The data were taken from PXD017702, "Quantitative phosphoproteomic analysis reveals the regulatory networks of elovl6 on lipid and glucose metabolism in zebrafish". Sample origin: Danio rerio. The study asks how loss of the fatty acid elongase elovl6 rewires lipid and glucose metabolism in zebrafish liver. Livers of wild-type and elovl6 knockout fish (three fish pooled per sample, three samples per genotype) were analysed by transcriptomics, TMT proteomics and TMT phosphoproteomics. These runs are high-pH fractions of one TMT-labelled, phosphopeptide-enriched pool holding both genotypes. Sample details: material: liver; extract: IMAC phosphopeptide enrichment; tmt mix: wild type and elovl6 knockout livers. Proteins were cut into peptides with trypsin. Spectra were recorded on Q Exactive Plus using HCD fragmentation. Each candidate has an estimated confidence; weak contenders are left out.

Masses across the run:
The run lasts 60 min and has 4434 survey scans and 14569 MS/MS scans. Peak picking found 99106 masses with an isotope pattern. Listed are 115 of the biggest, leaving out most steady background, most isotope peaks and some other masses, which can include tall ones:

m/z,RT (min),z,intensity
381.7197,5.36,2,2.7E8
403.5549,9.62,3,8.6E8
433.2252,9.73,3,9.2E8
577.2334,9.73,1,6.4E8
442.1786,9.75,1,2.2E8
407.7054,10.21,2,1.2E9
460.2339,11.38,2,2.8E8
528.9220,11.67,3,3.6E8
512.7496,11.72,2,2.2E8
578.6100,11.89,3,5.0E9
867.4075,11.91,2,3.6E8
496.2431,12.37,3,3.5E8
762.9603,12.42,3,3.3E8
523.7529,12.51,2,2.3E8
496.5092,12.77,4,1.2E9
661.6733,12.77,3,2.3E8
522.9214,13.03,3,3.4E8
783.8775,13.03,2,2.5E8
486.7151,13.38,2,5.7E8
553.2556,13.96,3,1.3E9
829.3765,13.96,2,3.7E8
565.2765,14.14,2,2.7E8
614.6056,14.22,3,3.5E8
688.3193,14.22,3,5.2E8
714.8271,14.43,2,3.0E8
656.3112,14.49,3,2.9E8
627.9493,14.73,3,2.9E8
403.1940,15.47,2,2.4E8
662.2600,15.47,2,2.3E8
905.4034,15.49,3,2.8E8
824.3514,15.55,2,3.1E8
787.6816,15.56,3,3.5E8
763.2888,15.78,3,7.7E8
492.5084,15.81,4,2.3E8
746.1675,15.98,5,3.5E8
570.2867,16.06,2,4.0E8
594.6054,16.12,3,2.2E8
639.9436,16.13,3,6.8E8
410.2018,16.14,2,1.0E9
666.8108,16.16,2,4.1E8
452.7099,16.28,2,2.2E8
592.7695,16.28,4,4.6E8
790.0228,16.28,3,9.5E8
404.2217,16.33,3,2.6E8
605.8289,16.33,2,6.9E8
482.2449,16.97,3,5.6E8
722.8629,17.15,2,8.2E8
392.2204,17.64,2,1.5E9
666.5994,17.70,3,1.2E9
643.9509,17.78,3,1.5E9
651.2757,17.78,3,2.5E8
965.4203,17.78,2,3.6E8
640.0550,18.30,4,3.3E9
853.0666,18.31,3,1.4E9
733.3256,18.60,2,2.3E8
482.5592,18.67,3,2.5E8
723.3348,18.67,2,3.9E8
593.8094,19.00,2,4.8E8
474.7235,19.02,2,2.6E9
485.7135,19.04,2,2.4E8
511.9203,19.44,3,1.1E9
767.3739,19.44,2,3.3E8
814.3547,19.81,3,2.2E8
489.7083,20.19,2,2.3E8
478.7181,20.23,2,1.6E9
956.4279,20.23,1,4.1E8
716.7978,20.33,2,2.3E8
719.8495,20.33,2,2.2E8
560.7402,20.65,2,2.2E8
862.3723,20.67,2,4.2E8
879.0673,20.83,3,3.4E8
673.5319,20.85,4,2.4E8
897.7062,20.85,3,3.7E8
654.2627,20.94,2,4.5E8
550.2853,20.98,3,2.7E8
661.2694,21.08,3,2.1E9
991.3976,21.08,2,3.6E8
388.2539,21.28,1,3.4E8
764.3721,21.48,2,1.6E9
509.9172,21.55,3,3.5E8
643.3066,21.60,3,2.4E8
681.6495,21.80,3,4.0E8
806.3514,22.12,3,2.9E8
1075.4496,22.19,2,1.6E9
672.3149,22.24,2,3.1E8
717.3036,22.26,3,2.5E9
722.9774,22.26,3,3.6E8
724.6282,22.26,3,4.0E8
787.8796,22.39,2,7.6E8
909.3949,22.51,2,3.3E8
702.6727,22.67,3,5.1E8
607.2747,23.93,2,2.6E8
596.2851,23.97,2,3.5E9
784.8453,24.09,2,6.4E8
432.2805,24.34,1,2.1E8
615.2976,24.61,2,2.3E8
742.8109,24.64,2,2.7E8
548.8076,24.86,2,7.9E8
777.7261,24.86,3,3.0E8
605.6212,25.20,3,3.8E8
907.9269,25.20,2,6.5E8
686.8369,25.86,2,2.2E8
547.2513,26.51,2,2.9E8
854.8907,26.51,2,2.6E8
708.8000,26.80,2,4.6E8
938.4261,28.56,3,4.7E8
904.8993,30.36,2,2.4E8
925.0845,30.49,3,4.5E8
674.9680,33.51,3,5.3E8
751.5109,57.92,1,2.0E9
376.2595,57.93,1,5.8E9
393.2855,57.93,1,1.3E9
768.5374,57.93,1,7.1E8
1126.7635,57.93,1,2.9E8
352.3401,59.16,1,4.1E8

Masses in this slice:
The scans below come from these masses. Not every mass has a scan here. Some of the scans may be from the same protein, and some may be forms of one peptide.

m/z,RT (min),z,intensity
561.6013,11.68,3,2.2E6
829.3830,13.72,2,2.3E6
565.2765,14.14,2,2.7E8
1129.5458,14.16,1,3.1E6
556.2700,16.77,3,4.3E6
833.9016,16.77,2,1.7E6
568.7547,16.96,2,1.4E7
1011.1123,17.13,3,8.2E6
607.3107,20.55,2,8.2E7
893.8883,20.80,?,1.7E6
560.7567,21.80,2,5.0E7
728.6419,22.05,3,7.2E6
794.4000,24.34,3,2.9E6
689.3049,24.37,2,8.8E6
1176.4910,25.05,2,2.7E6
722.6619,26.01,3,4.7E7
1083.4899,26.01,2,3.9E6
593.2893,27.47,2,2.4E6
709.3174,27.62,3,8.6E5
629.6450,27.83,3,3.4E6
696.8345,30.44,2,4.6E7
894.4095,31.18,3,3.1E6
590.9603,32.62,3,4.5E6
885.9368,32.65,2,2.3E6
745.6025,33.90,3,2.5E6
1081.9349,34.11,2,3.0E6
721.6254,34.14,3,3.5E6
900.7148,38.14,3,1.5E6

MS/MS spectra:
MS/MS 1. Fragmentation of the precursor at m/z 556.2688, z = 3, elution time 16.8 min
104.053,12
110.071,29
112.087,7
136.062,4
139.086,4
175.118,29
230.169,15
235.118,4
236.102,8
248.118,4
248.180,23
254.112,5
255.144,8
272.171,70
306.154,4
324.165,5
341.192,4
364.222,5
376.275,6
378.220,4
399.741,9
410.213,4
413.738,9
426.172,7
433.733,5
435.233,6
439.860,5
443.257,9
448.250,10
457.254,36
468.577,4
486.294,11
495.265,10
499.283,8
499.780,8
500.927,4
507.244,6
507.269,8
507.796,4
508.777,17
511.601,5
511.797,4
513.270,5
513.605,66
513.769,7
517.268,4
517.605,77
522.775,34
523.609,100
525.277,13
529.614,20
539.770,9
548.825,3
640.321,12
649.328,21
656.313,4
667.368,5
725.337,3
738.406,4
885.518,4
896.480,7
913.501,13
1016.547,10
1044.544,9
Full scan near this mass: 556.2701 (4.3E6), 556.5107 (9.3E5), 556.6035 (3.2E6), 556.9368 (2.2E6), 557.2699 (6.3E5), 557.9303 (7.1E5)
Fragment ions: 104.053 M immonium; 112.087 R-NH3 immonium; 175.118 y1+; 230.169 tag ion; 255.144 y2-NH3+; 272.171 y2+; 341.192 y3-H3PO4+; 378.220 b6++; 413.738 b7++; 448.250 b8-H2O++; 457.254 b8++; 513.769 b9-H2O++; 522.775 b9++; 523.609 p-H3PO4+++; 525.277 y5-H3PO4+; 649.328 b12-H3PO4++; 656.313 y6-H3PO4+; 667.368 b5-NH3+; 738.406 b6-NH3+; 896.480 b8-NH3+; 913.501 b8+; 1016.547 a9+; 1044.544 b9+
Best candidate: (tmt)-RGPSGAASMPSS(ph)PR
Certainty: 98%
Not ruled out: none in contention
Source protein: Pleckstrin homology-like domain family B member 2 isoform X1 (phldb2a, A0AC58GN56)

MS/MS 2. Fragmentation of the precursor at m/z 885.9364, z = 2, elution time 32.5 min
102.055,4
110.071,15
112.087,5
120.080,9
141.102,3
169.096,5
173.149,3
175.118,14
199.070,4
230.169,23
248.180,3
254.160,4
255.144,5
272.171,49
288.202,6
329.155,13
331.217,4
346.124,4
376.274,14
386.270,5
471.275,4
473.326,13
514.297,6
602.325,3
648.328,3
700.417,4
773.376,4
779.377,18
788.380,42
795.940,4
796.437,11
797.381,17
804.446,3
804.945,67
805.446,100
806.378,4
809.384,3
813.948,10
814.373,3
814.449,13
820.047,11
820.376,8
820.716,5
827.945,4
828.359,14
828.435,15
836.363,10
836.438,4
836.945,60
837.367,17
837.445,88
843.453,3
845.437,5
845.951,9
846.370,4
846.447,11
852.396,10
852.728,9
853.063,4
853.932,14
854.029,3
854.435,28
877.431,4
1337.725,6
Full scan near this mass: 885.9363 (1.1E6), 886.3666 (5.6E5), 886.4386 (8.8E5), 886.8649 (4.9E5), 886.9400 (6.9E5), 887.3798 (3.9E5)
Fragment ions: 102.055 E immonium; 112.087 R-NH3 immonium; 175.118 y1+; 230.169 tag ion; 254.160 y2-H2O+; 255.144 y2-NH3+; 272.171 y2+; 386.270 b1+; 514.297 y4+; 602.325 b3-H3PO4+; 836.945 p-H3PO4++; 837.445 p-H3PO4++ iso1; 843.453 y7+; 853.932 p-CH4SO++; 854.435 p-CH4SO++ iso1
Best candidate: (tmt)-RM(ox)S(ph)VELSELEPR
Certainty: 95%
Not ruled out: none in contention
Source protein: Mitogen-activated protein kinase kinase kinase 7 (map3k7, A0A8M3AT57)

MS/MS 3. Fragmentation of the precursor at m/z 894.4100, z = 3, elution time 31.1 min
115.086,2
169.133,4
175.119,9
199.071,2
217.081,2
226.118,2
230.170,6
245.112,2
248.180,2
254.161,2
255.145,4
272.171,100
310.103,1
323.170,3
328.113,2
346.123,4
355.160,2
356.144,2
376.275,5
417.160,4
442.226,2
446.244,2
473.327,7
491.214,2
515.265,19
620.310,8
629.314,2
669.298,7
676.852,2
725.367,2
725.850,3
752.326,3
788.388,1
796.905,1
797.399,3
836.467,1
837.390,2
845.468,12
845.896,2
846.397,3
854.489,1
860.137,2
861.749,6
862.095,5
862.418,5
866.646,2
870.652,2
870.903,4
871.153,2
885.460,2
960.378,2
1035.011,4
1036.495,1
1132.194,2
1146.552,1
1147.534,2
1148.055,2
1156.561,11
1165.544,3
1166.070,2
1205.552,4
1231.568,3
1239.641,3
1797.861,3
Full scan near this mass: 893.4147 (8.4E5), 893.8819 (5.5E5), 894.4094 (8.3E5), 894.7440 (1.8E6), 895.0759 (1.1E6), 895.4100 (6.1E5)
Fragment ions: 175.119 y1+; 199.071 ES-H2O internal; 217.081 ES internal; 230.170 tag ion; 254.161 y2-H2O+; 255.145 y2-NH3+; 272.171 y2+; 328.113 EES-H2O internal; 346.123 EES internal; 356.144 PEE internal; 442.226 b6-H3PO4++; 446.244 b2+; 491.214 b6++; 515.265 b3-H3PO4+; 620.310 b9-H3PO4++; 669.298 b9++; 676.852 b10-H3PO4++; 861.749 p-H3PO4+++
Best candidate: (tmt)-SES(ph)PRDLQDIPEESETATDPR
Certainty: 90%
Not ruled out: none in contention
Source protein: Rho guanine nucleotide exchange factor 2 (arhgef2a, A0AB13A992)

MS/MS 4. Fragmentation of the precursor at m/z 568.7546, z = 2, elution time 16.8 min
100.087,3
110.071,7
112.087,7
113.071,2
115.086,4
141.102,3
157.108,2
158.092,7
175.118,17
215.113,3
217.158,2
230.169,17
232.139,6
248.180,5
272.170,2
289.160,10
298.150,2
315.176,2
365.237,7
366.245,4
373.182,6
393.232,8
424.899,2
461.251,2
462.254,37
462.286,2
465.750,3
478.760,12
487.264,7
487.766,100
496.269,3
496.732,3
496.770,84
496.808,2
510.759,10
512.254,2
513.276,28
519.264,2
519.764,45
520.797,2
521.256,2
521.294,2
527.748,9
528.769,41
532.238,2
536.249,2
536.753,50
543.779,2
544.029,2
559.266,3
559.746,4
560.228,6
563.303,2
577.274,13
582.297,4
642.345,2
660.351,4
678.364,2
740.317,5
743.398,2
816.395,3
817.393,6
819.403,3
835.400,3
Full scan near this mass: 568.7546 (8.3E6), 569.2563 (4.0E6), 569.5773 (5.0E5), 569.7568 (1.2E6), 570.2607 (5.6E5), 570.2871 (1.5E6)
Fragment ions: 112.087 R-NH3 immonium; 157.108 y1-H2O+; 158.092 y1-NH3+; 175.118 y1+; 215.113 y2-NH3+; 230.169 tag ion; 232.139 y2+; 315.176 y3-CH4SO+; 365.237 a1+; 393.232 b1+; 462.254 b2-H3PO4+; 513.276 y5-CH4SO+; 519.764 p-H3PO4++; 532.238 a2+; 536.753 p-CH4SO++; 559.266 y5-H2O+; 559.746 p-H2O++; 560.228 b2+; 577.274 y5+; 660.351 b4-H3PO4+; 740.317 b4-H2O+
Best candidate: (tmt)-YS(ph)PTM(ox)GR
Certainty: 99%
Not ruled out: none in contention
Source protein: Eukaryotic translation initiation factor 4 gamma 2 (eif4g2a, Q5KTT7)

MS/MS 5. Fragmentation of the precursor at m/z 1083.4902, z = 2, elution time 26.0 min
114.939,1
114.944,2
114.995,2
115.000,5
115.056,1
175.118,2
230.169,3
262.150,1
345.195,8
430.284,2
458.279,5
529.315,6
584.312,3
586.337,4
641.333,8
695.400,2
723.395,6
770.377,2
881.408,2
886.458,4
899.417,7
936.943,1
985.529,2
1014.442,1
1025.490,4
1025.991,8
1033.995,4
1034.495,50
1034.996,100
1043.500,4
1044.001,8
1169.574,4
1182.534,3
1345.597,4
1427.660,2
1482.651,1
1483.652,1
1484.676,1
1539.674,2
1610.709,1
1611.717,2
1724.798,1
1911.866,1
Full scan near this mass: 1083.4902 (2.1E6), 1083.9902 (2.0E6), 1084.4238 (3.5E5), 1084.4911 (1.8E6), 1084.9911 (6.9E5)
Fragment ions: 175.118 y1+; 230.169 tag ion; 262.150 y2+; 345.195 b1+; 430.284 a2+; 458.279 b2+; 529.315 b3+; 584.312 y5+; 586.337 b4+; 641.333 y6+; 695.400 a5+; 723.395 b5+; 770.377 y7+; 881.408 y8-H2O+; 886.458 b6+; 899.417 y8+; 985.529 b7+; 1014.442 y9+; 1034.495 p-H3PO4++; 1034.996 p-H3PO4++ iso1; 1169.574 b9-H3PO4+; 1182.534 y11-H3PO4+; 1345.597 y12-H3PO4+; 1427.660 b11-H3PO4+; 1482.651 y13-H3PO4+; 1483.652 y13-H3PO4+ iso1; 1484.676 b12-H3PO4+; 1539.674 y14-H3PO4+; 1610.709 y15-H3PO4+; 1611.717 y15-H3PO4+ iso1
Best candidate: (tmt)-DIAGHYVS(ph)DEEGPPQSR
Certainty: 99%
Not ruled out: none in contention
Source protein: 2-methoxy-6-polyprenyl-1,4-benzoquinol methylase, mitochondrial (coq5, Q66L51)

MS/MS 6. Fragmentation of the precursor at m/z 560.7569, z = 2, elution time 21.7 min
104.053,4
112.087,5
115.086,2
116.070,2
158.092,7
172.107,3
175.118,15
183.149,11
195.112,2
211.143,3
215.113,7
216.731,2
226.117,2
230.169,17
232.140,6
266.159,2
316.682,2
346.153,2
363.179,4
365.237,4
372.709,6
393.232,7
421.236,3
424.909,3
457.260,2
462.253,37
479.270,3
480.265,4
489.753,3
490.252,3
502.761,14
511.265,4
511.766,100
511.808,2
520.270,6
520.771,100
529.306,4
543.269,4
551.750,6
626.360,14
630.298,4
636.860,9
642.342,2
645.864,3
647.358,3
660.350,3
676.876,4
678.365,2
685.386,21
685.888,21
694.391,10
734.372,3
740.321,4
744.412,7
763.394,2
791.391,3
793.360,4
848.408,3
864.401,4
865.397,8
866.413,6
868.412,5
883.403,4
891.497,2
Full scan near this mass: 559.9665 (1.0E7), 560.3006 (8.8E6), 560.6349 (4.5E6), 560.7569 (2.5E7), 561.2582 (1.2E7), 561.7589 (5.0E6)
Against scan 4, this peptide measures about 16.00 Da lighter. Shared peaks include scan 4's b1+, y1+ and y2+.
Fragment ions: 104.053 M immonium; 112.087 R-NH3 immonium; 158.092 y1-NH3+; 175.118 y1+; 215.113 y2-NH3+; 230.169 tag ion; 232.140 y2+; 346.153 y3-NH3+; 363.179 y3+; 365.237 a1+; 393.232 b1+; 462.253 b2-H3PO4+; 511.766 p-H3PO4++; 543.269 y5-H2O+; 551.750 p-H2O++; 630.298 y6-H3PO4+; 660.350 b4-H3PO4+; 740.321 b4-H2O+; 791.391 b5-H3PO4+; 848.408 b6-H3PO4+
Best candidate: (tmt)-YS(ph)PTMGR
Certainty: 80%
Not ruled out: (tmt)-YSPT(ph)MGR - 20%
Source protein: Eukaryotic translation initiation factor 4 gamma 2 (eif4g2a, Q5KTT7)

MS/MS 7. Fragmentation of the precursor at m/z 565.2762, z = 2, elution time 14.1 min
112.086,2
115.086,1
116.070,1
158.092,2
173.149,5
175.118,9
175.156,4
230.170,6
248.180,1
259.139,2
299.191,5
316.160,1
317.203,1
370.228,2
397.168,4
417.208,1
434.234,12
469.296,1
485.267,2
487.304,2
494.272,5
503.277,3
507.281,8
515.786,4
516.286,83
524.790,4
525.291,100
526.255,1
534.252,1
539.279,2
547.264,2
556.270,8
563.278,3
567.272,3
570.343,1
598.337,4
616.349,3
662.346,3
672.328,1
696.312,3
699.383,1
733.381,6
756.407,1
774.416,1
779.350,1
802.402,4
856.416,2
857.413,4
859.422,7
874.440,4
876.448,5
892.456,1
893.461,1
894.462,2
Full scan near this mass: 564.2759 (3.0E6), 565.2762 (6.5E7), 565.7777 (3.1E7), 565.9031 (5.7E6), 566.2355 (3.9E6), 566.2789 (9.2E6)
Fragment ions: 112.086 R-NH3 immonium; 158.092 y1-NH3+; 175.118 y1+; 230.170 tag ion; 259.139 y2-NH3+; 316.160 y3-NH3+; 370.228 b2-H3PO4+; 397.168 b1+; 417.208 y4-NH3+; 434.234 y4+; 469.296 b3-H3PO4+; 516.286 p-H3PO4++; 539.279 a3+; 556.270 p-H2O++; 563.278 y5+; 567.272 b3+; 598.337 b4-H3PO4+; 662.346 y6+; 696.312 b4+; 699.383 b5-H3PO4+; 733.381 y7+; 756.407 b6-H3PO4+; 779.350 b5-H2O+
Best candidate: (tmt)-S(ph)AVETGTR
Certainty: 99%
Not ruled out: none in contention
Source protein: Plakophilin 3b (pkp3b, F1QWE6)

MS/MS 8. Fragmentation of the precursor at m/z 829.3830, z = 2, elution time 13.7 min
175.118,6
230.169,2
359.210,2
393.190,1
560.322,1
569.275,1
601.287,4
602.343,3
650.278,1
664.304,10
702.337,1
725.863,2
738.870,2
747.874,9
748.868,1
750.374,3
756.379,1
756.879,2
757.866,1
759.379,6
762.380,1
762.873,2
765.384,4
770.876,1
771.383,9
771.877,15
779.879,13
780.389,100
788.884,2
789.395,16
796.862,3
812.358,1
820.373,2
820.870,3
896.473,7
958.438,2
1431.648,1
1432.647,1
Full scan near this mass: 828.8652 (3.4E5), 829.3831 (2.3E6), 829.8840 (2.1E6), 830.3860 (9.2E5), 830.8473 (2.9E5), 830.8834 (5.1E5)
Fragment ions: 175.118 y1+; 230.169 tag ion; 359.210 b1+; 393.190 y3+; 601.287 y11-H3PO4++; 602.343 b3+; 650.278 y11++; 664.304 y6+; 780.389 p-H3PO4++; 820.373 p-H2O++; 820.870 p-NH3++; 896.473 b6-H3PO4+; 958.438 y9-H3PO4+
Best candidate: (tmt)-ESRPQS(ph)PSSSMR
Certainty: 90%
Not ruled out: none in contention
Source protein: Pleckstrin homology-like domain family B member 2 isoform X1 (phldb2a, A0AC58GN56)

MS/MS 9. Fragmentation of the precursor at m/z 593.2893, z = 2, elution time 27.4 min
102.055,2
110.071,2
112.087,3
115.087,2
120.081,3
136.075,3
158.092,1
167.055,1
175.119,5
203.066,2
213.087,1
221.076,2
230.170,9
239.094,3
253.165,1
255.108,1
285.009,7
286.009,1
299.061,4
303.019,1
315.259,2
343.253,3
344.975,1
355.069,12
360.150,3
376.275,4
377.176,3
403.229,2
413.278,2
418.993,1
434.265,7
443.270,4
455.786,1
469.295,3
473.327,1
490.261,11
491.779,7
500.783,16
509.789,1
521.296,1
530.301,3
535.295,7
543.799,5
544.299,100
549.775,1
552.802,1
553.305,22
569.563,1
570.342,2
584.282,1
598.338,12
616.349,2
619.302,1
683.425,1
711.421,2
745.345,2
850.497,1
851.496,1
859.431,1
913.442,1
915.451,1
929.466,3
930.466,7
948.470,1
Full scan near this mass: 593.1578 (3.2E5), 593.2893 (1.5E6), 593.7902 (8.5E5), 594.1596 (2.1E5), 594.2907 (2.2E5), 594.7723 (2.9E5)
Fragment ions: none
Best candidate: no peptide assigned

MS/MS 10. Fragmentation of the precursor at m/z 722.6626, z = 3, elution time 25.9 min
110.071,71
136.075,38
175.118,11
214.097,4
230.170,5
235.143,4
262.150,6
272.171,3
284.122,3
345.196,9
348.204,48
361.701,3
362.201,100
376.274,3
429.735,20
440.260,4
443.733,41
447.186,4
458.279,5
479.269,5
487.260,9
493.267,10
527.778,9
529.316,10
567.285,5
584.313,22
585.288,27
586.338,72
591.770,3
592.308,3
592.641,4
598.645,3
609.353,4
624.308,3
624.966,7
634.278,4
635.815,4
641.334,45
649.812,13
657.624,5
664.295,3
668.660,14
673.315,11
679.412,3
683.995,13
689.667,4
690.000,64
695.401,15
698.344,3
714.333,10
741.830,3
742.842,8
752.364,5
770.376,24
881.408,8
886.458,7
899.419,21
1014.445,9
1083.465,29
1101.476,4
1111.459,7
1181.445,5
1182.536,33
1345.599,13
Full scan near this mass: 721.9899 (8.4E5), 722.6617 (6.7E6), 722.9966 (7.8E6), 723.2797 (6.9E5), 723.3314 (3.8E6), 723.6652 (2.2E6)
The same neutral mass as scan 5, in a different charge state and at about the same time. The peaks in common include that scan's b6+, y1+, y2+, y5+, y6+, y7+, y8+ and y9+.
Fragment ions: 110.071 H immonium; 136.075 Y immonium; 175.118 y1+; 230.170 tag ion; 262.150 y2+; 284.122 EGP internal; 345.196 b1+; 362.201 b5++; 443.733 b6++; 458.279 b2+; 487.260 y4+; 493.267 b7++; 527.778 b8-H3PO4++; 529.316 b3+; 567.285 y5-NH3+; 584.313 y5+; 585.288 b9-H3PO4++; 586.338 b4+; 591.770 y11-H3PO4++; 624.308 y6-NH3+; 634.278 b9++; 641.334 y6+; 649.812 b10-H3PO4++; 690.000 p-H3PO4+++; 714.333 b11-H3PO4++; 741.830 y13-H3PO4++; 742.842 b12-H3PO4++; 752.364 y7-H2O+; 770.376 y7+; 881.408 y8-H2O+; 886.458 b6+; 899.419 y8+; 1014.445 y9+; 1083.465 y10-H3PO4+; 1181.445 y10+; 1182.536 y11-H3PO4+; 1345.599 y12-H3PO4+
Best candidate: (tmt)-DIAGHYVS(ph)DEEGPPQSR
Certainty: 99%
Not ruled out: none in contention
Source protein: 2-methoxy-6-polyprenyl-1,4-benzoquinol methylase, mitochondrial (coq5, Q66L51)

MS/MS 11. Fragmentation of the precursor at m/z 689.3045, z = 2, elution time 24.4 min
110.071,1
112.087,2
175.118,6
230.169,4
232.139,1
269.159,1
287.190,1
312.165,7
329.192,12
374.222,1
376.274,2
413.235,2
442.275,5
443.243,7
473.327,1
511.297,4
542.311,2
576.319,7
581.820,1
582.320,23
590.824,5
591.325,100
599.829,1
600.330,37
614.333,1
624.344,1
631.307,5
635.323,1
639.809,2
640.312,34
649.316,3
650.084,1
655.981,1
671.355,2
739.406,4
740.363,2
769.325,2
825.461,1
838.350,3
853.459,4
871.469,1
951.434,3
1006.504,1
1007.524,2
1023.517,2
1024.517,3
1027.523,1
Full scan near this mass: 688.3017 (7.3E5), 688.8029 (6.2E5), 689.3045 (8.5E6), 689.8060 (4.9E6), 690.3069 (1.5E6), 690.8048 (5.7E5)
Fragment ions: 112.087 R-NH3 immonium; 175.118 y1+; 230.169 tag ion; 232.139 y2+; 287.190 b1+; 312.165 y3-NH3+; 329.192 y3+; 374.222 b2+; 442.275 y4+; 443.243 b3-H3PO4+; 511.297 y5-H3PO4+; 542.311 b4-H3PO4+; 640.312 p-H3PO4++; 671.355 b5-H3PO4+; 739.406 y7-H3PO4+; 769.325 b5+; 838.350 b6-H3PO4+; 951.434 b7-H3PO4+
Best candidate: (tmt)-GSS(ph)VES(ph)LPGR
Certainty: 98%
Not ruled out: none in contention
Source protein: Mitogen-activated protein kinase kinase kinase 7 (map3k7, A0A8M3AT57)

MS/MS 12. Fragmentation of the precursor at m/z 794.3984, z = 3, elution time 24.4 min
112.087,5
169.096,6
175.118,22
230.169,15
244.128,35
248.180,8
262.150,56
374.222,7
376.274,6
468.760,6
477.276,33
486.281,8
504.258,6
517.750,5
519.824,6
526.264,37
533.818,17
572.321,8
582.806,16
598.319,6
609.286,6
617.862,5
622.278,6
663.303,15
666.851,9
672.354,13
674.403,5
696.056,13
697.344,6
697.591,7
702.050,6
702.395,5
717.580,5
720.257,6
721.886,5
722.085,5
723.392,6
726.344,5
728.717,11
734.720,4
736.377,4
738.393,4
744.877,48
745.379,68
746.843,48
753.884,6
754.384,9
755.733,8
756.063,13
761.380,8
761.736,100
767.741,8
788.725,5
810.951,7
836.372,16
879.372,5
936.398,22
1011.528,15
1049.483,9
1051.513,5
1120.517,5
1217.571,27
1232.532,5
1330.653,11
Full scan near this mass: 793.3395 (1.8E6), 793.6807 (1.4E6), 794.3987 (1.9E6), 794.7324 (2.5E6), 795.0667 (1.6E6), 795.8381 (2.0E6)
Fragment ions: 112.087 R-NH3 immonium; 169.096 PA internal; 175.118 y1+; 230.169 tag ion; 262.150 y2+; 477.276 b6-H3PO4++; 517.750 b6-NH3++; 526.264 b6++; 533.818 b7-H3PO4++; 582.806 b7++; 609.286 y12++; 617.862 b9-H3PO4++; 663.303 y6+; 666.851 b9++; 674.403 b10-H3PO4++; 723.392 b10++; 761.736 p-H3PO4+++; 788.725 p-NH3+++; 810.951 b13-H3PO4++; 879.372 y8+; 936.398 y9+; 1011.528 b17-H3PO4++; 1049.483 y10+; 1051.513 b6+; 1120.517 y11+; 1217.571 y12+; 1330.653 y13+
Best candidate: (tmt)-RRS(ph)VQDLPAIGTDASQDSR
Certainty: 99%
Not ruled out: none in contention
Source protein: Mitogen-activated protein kinase kinase kinase 7 (map3k7, A0A8M3AT57)

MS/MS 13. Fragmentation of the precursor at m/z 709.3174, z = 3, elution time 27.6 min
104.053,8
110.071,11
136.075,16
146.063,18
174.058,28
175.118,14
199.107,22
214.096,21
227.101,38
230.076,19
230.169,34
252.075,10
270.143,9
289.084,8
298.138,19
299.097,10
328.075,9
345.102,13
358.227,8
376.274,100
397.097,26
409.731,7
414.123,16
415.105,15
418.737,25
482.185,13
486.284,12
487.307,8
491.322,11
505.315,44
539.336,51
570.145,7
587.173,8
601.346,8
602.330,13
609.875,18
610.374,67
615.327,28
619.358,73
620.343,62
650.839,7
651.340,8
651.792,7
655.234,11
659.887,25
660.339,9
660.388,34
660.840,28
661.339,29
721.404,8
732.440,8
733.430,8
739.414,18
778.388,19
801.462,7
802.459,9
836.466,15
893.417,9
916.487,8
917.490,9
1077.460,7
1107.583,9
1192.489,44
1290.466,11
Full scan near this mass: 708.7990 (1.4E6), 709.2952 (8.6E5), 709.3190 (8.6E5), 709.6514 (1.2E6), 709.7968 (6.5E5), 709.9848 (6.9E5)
Fragment ions: none
Best candidate: no peptide assigned

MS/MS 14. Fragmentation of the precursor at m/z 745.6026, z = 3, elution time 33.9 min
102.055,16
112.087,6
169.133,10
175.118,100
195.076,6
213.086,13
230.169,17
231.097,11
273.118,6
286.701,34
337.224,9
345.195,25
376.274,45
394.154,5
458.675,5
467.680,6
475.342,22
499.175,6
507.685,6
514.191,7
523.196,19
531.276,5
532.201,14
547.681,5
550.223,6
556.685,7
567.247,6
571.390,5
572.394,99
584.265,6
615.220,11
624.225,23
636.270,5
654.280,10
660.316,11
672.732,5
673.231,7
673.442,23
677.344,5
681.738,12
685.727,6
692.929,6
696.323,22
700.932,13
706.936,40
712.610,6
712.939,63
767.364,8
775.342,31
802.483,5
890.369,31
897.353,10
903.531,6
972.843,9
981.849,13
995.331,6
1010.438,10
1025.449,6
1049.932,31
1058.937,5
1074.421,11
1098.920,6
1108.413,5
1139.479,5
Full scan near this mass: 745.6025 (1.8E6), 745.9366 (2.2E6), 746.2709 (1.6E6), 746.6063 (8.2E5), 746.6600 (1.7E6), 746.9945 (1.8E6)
Fragment ions: 102.055 E immonium; 112.087 R-NH3 immonium; 175.118 y1+; 230.169 tag ion; 273.118 y2-NH3+; 345.195 b1+; 531.276 b2+; 660.316 b3+; 673.231 y5-H3PO4+; 712.610 p-H3PO4+++; 712.939 p-H3PO4+++ iso1; 775.342 b4+; 890.369 b5+; 995.331 y7-H2O+; 1074.421 b7-H2O+
Best candidate: (tmt)-DWEDDSDEELS(ph)S(ph)FDR as its M+1 isotope
Certainty: 70%
Not ruled out: none in contention
Source protein: Prostaglandin E synthase 3 (ptges3a, Q7SZQ8), if the peptide is right

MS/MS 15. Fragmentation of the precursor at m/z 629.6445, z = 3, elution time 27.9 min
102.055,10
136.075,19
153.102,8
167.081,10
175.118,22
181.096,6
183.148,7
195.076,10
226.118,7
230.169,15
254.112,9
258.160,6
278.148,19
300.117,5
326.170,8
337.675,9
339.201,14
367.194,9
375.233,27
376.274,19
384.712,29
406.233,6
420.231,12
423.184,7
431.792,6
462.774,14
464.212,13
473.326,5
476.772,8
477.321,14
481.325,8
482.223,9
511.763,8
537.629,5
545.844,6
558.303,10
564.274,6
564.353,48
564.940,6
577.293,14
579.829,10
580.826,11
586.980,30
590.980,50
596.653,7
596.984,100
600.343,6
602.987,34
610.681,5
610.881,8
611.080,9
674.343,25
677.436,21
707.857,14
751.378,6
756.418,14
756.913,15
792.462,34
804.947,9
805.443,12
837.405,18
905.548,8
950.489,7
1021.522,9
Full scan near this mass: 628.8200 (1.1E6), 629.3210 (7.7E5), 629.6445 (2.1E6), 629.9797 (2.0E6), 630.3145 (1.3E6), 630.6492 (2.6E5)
Fragment ions: 102.055 E immonium; 136.075 Y immonium; 175.118 y1+; 230.169 tag ion; 258.160 b2++; 300.117 PSD internal; 337.675 y6++; 375.233 y3+; 384.712 b5-H3PO4++; 420.231 b6-H3PO4++; 476.772 b7-H3PO4++; 558.303 b8-H3PO4++; 577.293 y5+; 596.984 p-H3PO4+++; 674.343 y6+; 707.857 b11-H3PO4++; 751.378 b12-H3PO4++; 837.405 y7+; 950.489 y8+; 1021.522 y9+
Best candidate: (tmt)-ERPSS(ph)AIYPSDSLR
Certainty: 70%
Not ruled out: (tmt)-ERPS(ph)SAIYPSDSLR - 30%
Source protein: Rho guanine nucleotide exchange factor 2 (arhgef2a, A0AB13A992)

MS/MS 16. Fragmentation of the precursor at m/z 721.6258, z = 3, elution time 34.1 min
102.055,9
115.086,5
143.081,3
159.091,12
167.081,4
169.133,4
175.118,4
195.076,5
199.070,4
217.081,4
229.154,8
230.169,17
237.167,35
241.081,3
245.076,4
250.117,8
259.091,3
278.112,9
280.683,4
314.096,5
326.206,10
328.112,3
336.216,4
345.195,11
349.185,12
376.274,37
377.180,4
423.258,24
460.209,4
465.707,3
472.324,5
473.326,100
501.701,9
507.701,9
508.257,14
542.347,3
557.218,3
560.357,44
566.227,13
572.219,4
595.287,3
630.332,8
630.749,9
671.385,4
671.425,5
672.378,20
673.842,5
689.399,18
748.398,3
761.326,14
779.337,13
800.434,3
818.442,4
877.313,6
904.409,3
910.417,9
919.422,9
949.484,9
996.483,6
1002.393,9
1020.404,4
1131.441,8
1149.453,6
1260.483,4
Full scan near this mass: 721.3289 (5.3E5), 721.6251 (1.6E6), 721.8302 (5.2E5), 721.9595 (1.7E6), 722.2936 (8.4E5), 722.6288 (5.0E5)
Fragment ions: 102.055 E immonium; 159.091 W immonium; 199.070 ES-H2O internal; 217.081 ES internal; 230.169 tag ion; 237.167 y2++; 241.081 EE-H2O internal; 245.076 DE internal; 259.091 EE internal; 280.683 y3++; 345.195 b1+; 376.274 y1+; 473.326 y2+; 508.257 b2+; 542.347 y3-H2O+; 560.357 y3+; 595.287 b3+; 671.385 y4-H2O+; 672.378 y4-NH3+; 689.399 y4+; 779.337 b5-H3PO4+; 800.434 y5-H2O+; 818.442 y5+; 877.313 b5+
Best candidate: (tmt)-DYSS(ph)DWS(ph)DEESPK(tmt)
Certainty: 95%
Not ruled out: none in contention
Source protein: Protein kinase C and casein kinase substrate in neurons protein 3 isoform X1 (pacsin3, A0AC58FY42)

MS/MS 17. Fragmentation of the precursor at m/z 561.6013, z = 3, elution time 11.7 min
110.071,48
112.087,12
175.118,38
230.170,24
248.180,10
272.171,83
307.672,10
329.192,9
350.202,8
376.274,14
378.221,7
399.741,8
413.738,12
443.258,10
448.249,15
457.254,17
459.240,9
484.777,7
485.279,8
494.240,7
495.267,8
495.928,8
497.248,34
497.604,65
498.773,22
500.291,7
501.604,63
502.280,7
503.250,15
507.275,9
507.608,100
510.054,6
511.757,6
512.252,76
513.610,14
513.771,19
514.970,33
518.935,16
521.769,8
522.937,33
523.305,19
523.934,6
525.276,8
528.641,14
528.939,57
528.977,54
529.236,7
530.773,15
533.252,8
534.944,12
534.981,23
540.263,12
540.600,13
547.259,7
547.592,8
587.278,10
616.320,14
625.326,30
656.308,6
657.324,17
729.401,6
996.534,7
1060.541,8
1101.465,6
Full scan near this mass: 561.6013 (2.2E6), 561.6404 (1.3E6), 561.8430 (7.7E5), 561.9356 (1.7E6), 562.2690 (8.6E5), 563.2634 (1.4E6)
Against scan 1, the neutral mass is about 16.00 Da heavier. Recurring here: that scan's b6++, b7++, b8++, y1+ and y2+. Moved by the same mass, divided by the ion's charge: scan 1's b9+ to 1060.541, b9++ to 530.773.
Fragment ions: 112.087 R-NH3 immonium; 175.118 y1+; 230.170 tag ion; 272.171 y2+; 378.221 b6++; 413.738 b7++; 448.249 b8-H2O++; 457.254 b8++; 521.769 b9-H2O++; 525.276 y5-H3PO4+; 528.939 p-H3PO4+++; 530.773 b9++; 540.263 p-CH4SO+++; 540.600 p-CH4SO+++ iso1; 657.324 b12-H3PO4++; 996.534 b9-CH4SO+; 1060.541 b9+
Best candidate: (tmt)-RGPSGAASM(ox)PSS(ph)PR
Certainty: 85%
Not ruled out: none in contention
Source protein: Pleckstrin homology-like domain family B member 2 isoform X1 (phldb2a, A0AC58GN56)

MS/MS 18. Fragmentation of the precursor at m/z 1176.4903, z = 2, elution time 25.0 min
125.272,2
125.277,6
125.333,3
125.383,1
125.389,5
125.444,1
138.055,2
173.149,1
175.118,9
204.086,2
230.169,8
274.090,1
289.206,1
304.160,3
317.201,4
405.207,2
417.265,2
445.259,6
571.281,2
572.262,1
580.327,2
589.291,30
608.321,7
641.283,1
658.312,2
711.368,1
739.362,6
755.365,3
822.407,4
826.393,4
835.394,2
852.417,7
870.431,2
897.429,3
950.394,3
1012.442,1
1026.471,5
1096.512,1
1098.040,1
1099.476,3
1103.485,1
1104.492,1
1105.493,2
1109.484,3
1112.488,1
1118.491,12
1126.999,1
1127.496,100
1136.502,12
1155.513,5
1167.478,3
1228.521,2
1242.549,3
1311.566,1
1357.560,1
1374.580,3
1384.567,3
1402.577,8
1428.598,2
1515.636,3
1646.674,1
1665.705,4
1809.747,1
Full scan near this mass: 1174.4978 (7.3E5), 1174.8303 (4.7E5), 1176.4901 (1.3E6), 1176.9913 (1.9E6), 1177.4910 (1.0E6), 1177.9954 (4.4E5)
Fragment ions: 175.118 y1+; 230.169 tag ion; 289.206 a1+; 304.160 y2+; 317.201 b1+; 405.207 y3+; 417.265 a2+; 445.259 b2+; 571.281 y5-H2O+; 572.262 y5-NH3+; 580.327 a3+; 589.291 y5+; 608.321 b3+; 658.312 y6-H3PO4+; 711.368 a4+; 739.362 b4+; 755.365 y7-H3PO4+; 826.393 b5+; 852.417 y8-H3PO4+; 897.429 b6+; 950.394 y8+; 1012.442 y9-H3PO4+; 1026.471 b7+; 1099.476 y10-H3PO4+; 1127.496 p-H3PO4++; 1155.513 b8+; 1167.478 p-H2O++; 1228.521 y11-H3PO4+; 1242.549 b9+; 1357.560 y12-H3PO4+; 1374.580 a10+; 1384.567 b10-H2O+; 1402.577 b10+; 1428.598 y13-H3PO4+; 1515.636 y14-H3PO4+; 1646.674 y15-H3PO4+; 1665.705 b13-H3PO4+; 1809.747 y16-H3PO4+
Best candidate: (tmt)-SQYMSAEESC(cam)PPS(ph)PSTER
Certainty: 99%
Not ruled out: none in contention
Source protein: Low density lipoprotein receptor-related protein 5 (lrp5, F1QTJ4)

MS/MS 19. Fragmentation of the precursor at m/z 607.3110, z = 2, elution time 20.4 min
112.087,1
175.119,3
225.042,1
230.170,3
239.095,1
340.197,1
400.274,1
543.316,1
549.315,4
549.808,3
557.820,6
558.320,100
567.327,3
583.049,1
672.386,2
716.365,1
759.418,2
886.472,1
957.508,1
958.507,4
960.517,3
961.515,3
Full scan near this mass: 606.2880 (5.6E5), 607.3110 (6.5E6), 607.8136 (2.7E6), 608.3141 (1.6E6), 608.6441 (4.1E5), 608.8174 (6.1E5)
Fragment ions: 112.087 R-NH3 immonium; 175.119 y1+; 230.170 tag ion; 400.274 b2+; 558.320 p-H3PO4++; 672.386 b5+; 716.365 y7-H3PO4+; 759.418 b6+
Best candidate: (tmt)-GISGQSLS(ph)R
Certainty: 95%
Not ruled out: none in contention
Source protein: Mitogen-activated protein kinase kinase kinase 7 (map3k7, A0A8M3AT57)

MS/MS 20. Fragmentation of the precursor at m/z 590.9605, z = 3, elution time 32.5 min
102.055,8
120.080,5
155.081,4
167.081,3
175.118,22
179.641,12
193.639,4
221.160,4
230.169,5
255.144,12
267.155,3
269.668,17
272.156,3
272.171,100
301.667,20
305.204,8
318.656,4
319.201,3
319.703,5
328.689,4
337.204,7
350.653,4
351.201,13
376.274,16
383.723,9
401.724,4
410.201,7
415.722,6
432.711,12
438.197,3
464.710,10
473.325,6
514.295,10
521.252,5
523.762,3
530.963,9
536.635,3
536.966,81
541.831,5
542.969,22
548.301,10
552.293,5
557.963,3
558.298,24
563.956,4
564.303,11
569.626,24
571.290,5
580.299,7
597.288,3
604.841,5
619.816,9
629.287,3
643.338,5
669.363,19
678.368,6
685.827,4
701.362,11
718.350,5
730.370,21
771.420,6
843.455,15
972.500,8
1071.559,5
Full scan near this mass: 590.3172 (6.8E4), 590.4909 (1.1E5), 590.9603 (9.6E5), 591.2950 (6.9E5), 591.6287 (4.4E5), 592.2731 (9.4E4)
Same neutral mass as scan 2, at another charge and at about the same time. Shared peaks include that scan's y1+, y2+, y4+ and y7+.
Fragment ions: 102.055 E immonium; 175.118 y1+; 193.639 b1++; 230.169 tag ion; 255.144 y2-NH3+; 267.155 b2++; 272.171 y2+; 301.667 b3-H3PO4++; 350.653 b3++; 351.201 b4-H3PO4++; 415.722 b5-H3PO4++; 464.710 b5++; 514.295 y4+; 521.252 b6++; 558.298 p-H3PO4+++; 569.626 p-CH4SO+++; 580.299 b8-H3PO4++; 629.287 b8++; 643.338 y5+; 685.827 b9++; 701.362 b10-H3PO4++; 730.370 y6+; 843.455 y7+; 972.500 y8+; 1071.559 y9+
Best candidate: (tmt)-RM(ox)S(ph)VELSELEPR
Certainty: 99%
Not ruled out: none in contention
Source protein: Mitogen-activated protein kinase kinase kinase 7 (map3k7, A0A8M3AT57)

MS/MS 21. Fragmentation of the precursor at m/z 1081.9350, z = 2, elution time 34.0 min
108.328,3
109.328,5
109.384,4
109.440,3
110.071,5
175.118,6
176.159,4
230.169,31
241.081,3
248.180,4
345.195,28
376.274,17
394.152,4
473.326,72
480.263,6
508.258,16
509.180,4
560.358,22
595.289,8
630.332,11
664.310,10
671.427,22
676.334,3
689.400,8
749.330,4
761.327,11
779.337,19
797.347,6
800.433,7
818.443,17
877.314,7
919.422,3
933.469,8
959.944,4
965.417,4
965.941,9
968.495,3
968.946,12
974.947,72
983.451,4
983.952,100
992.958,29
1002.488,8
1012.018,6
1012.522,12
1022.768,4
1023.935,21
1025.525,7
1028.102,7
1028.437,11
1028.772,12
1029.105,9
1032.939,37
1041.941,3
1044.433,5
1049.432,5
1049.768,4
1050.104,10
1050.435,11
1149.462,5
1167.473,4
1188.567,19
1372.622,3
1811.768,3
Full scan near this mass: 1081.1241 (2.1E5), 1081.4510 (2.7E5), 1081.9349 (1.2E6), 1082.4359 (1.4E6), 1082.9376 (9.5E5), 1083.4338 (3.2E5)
Same neutral mass as scan 16, in a different charge state and at about the same time. Shared peaks include scan 16's b2+, b3+, b5+, y1+, y2+, y3+, y4+ and y5+.
Fragment ions: 230.169 tag ion; 345.195 b1+; 376.274 y1+; 473.326 y2+; 480.263 a2+; 508.258 b2+; 560.358 y3+; 595.289 b3+; 664.310 b4-H3PO4+; 689.400 y4+; 779.337 b5-H3PO4+; 800.433 y5-H2O+; 818.443 y5+; 877.314 b5+; 933.469 y6+; 965.417 b6-H3PO4+; 1002.488 y7-H3PO4+; 1032.939 p-H3PO4++; 1188.567 y8-H3PO4+
Best candidate: (tmt)-DYSS(ph)DWS(ph)DEESPK(tmt)
Certainty: 98%
Not ruled out: none in contention
Source protein: Protein kinase C and casein kinase substrate in neurons protein 3 isoform X1 (pacsin3, A0AC58FY42)

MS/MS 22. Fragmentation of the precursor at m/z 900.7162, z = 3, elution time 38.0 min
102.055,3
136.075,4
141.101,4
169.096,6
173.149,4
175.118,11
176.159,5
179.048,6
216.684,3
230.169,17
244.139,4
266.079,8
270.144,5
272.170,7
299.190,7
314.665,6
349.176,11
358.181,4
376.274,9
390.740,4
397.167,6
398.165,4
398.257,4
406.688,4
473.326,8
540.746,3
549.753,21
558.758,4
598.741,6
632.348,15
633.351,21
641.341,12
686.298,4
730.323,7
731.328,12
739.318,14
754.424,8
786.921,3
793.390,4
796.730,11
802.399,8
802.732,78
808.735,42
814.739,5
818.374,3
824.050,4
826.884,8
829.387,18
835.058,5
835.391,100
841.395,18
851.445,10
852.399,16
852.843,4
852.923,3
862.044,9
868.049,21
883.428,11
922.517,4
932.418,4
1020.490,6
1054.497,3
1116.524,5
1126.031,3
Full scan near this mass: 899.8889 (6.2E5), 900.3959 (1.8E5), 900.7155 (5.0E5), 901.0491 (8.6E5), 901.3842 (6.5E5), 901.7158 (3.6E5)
Fragment ions: 175.118 y1+; 230.169 tag ion; 244.139 y2-H3PO4+; 314.665 y5-H3PO4++; 358.181 y3-H3PO4+; 397.167 b1+; 398.165 y6-H3PO4++; 398.257 b2-H3PO4+; 598.741 y10-H3PO4++; 641.341 b4-H3PO4+; 739.318 b4+; 754.424 b5-H3PO4+; 852.399 b5+; 868.049 p-H3PO4+++; 922.517 b7-H3PO4+; 1020.490 b7+
Best candidate: (tmt)-S(ph)VQDLPAIGTDASQDS(ph)RNNS(ph)R
Certainty: 80%
Not ruled out: (tmt)-S(ph)VQDLPAIGT(ph)DASQDSRNNS(ph)R - 5%; (tmt)-S(ph)VQDLPAIGTDAS(ph)QDSRNNS(ph)R - 5%
Source protein: Mitogen-activated protein kinase kinase kinase 7 (map3k7, A0A8M3AT57)

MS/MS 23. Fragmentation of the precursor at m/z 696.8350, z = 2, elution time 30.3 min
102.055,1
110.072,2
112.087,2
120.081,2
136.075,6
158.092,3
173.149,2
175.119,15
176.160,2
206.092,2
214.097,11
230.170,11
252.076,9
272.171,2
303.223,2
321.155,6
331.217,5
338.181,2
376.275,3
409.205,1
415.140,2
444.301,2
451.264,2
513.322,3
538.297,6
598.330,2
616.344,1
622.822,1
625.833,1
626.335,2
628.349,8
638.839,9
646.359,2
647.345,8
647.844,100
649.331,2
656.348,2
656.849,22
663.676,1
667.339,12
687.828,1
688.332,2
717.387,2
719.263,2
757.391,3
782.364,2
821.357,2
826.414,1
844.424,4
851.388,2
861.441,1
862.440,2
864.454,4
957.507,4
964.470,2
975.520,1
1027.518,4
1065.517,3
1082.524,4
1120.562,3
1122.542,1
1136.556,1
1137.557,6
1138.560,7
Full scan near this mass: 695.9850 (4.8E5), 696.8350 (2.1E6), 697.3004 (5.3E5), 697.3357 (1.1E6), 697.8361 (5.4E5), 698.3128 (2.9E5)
Fragment ions: 102.055 E immonium; 112.087 R-NH3 immonium; 136.075 Y immonium; 158.092 y1-NH3+; 175.119 y1+; 230.170 tag ion; 303.223 a1+; 321.155 y2-NH3+; 331.217 b1+; 338.181 y2+; 444.301 b2+; 451.264 y3+; 513.322 b3-H3PO4+; 538.297 y4+; 628.349 b4-H3PO4+; 647.844 p-H3PO4++; 649.331 y5-H2O+; 667.339 y5+; 687.828 p-H2O++; 688.332 p-H2O++ iso1; 757.391 b5-H3PO4+; 782.364 y6+; 844.424 b6-H3PO4+; 851.388 y7-H3PO4+; 957.507 b7-H3PO4+; 964.470 y8-H3PO4+; 1120.562 b8-H3PO4+
Best candidate: (tmt)-TLS(ph)DESIYR
Certainty: 99%
Not ruled out: none in contention
Source protein: Signal-induced proliferation-associated 1-like 1 (sipa1l1, Q5TYS4)

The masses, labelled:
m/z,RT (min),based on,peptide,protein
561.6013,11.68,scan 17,(tmt)-RGPSGAASM(ox)PSS(ph)PR,phldb2a
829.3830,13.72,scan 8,(tmt)-ESRPQS(ph)PSSSMR,phldb2a
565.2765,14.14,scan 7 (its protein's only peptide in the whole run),(tmt)-S(ph)AVETGTR,pkp3b (rests on one peptide)
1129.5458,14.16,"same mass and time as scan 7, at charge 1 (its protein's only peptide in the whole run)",(tmt)-S(ph)AVETGTR,pkp3b (rests on one peptide)
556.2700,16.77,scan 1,(tmt)-RGPSGAASMPSS(ph)PR,phldb2a
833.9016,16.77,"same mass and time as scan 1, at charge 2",(tmt)-RGPSGAASMPSS(ph)PR,phldb2a
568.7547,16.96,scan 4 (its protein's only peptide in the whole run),(tmt)-YS(ph)PTM(ox)GR,eif4g2a (rests on one peptide)
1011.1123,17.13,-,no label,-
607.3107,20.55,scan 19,(tmt)-GISGQSLS(ph)R,map3k7
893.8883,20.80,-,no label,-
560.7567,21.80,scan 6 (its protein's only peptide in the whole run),(tmt)-YS(ph)PTMGR (site uncertain),eif4g2a (rests on one peptide)
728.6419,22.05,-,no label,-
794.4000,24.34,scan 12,(tmt)-RRS(ph)VQDLPAIGTDASQDSR,map3k7
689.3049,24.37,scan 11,(tmt)-GSS(ph)VES(ph)LPGR,map3k7
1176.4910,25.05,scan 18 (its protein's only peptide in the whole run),(tmt)-SQYMSAEESC(cam)PPS(ph)PSTER,lrp5 (rests on one peptide)
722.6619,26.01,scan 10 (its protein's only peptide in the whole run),(tmt)-DIAGHYVS(ph)DEEGPPQSR,coq5 (rests on one peptide)
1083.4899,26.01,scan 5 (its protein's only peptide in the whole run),(tmt)-DIAGHYVS(ph)DEEGPPQSR,coq5 (rests on one peptide)
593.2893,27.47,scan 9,no label,-
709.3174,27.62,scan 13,no label,-
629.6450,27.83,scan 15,(tmt)-ERPSS(ph)AIYPSDSLR (site uncertain),arhgef2a
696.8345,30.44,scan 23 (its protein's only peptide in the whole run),(tmt)-TLS(ph)DESIYR,sipa1l1 (rests on one peptide)
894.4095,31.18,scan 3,(tmt)-SES(ph)PRDLQDIPEESETATDPR,arhgef2a
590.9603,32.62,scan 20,(tmt)-RM(ox)S(ph)VELSELEPR,map3k7
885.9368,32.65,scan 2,(tmt)-RM(ox)S(ph)VELSELEPR,map3k7
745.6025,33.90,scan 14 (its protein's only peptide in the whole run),(tmt)-DWEDDSDEELS(ph)S(ph)FDR as its M+1 isotope (uncertain),"ptges3a, if the peptide is right (rests on one peptide)"
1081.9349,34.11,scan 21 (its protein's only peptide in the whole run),(tmt)-DYSS(ph)DWS(ph)DEESPK(tmt),pacsin3 (rests on one peptide)
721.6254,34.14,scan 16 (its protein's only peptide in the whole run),(tmt)-DYSS(ph)DWS(ph)DEESPK(tmt),pacsin3 (rests on one peptide)
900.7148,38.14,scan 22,(tmt)-S(ph)VQDLPAIGTDASQDS(ph)RNNS(ph)R (site uncertain),map3k7

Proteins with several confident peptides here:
- Scans 1, 8 and 17: 2 peptides of Pleckstrin homology-like domain family B member 2 isoform X1 (phldb2a, A0AC58GN56). These scans cover residues 298-311 and 551-562 of its 1212 residues.
- Scans 2, 11, 12, 19, 20 and 22: 5 peptides of Mitogen-activated protein kinase kinase kinase 7 (map3k7, A0A8M3AT57). These scans cover residues 342-360, 371-382 and 423-445 of its 578 residues.
- Scans 3 and 15: 2 peptides of Rho guanine nucleotide exchange factor 2 (arhgef2a, A0AB13A992). These scans cover residues 338-351 and 1122-1142 of its 1149 residues.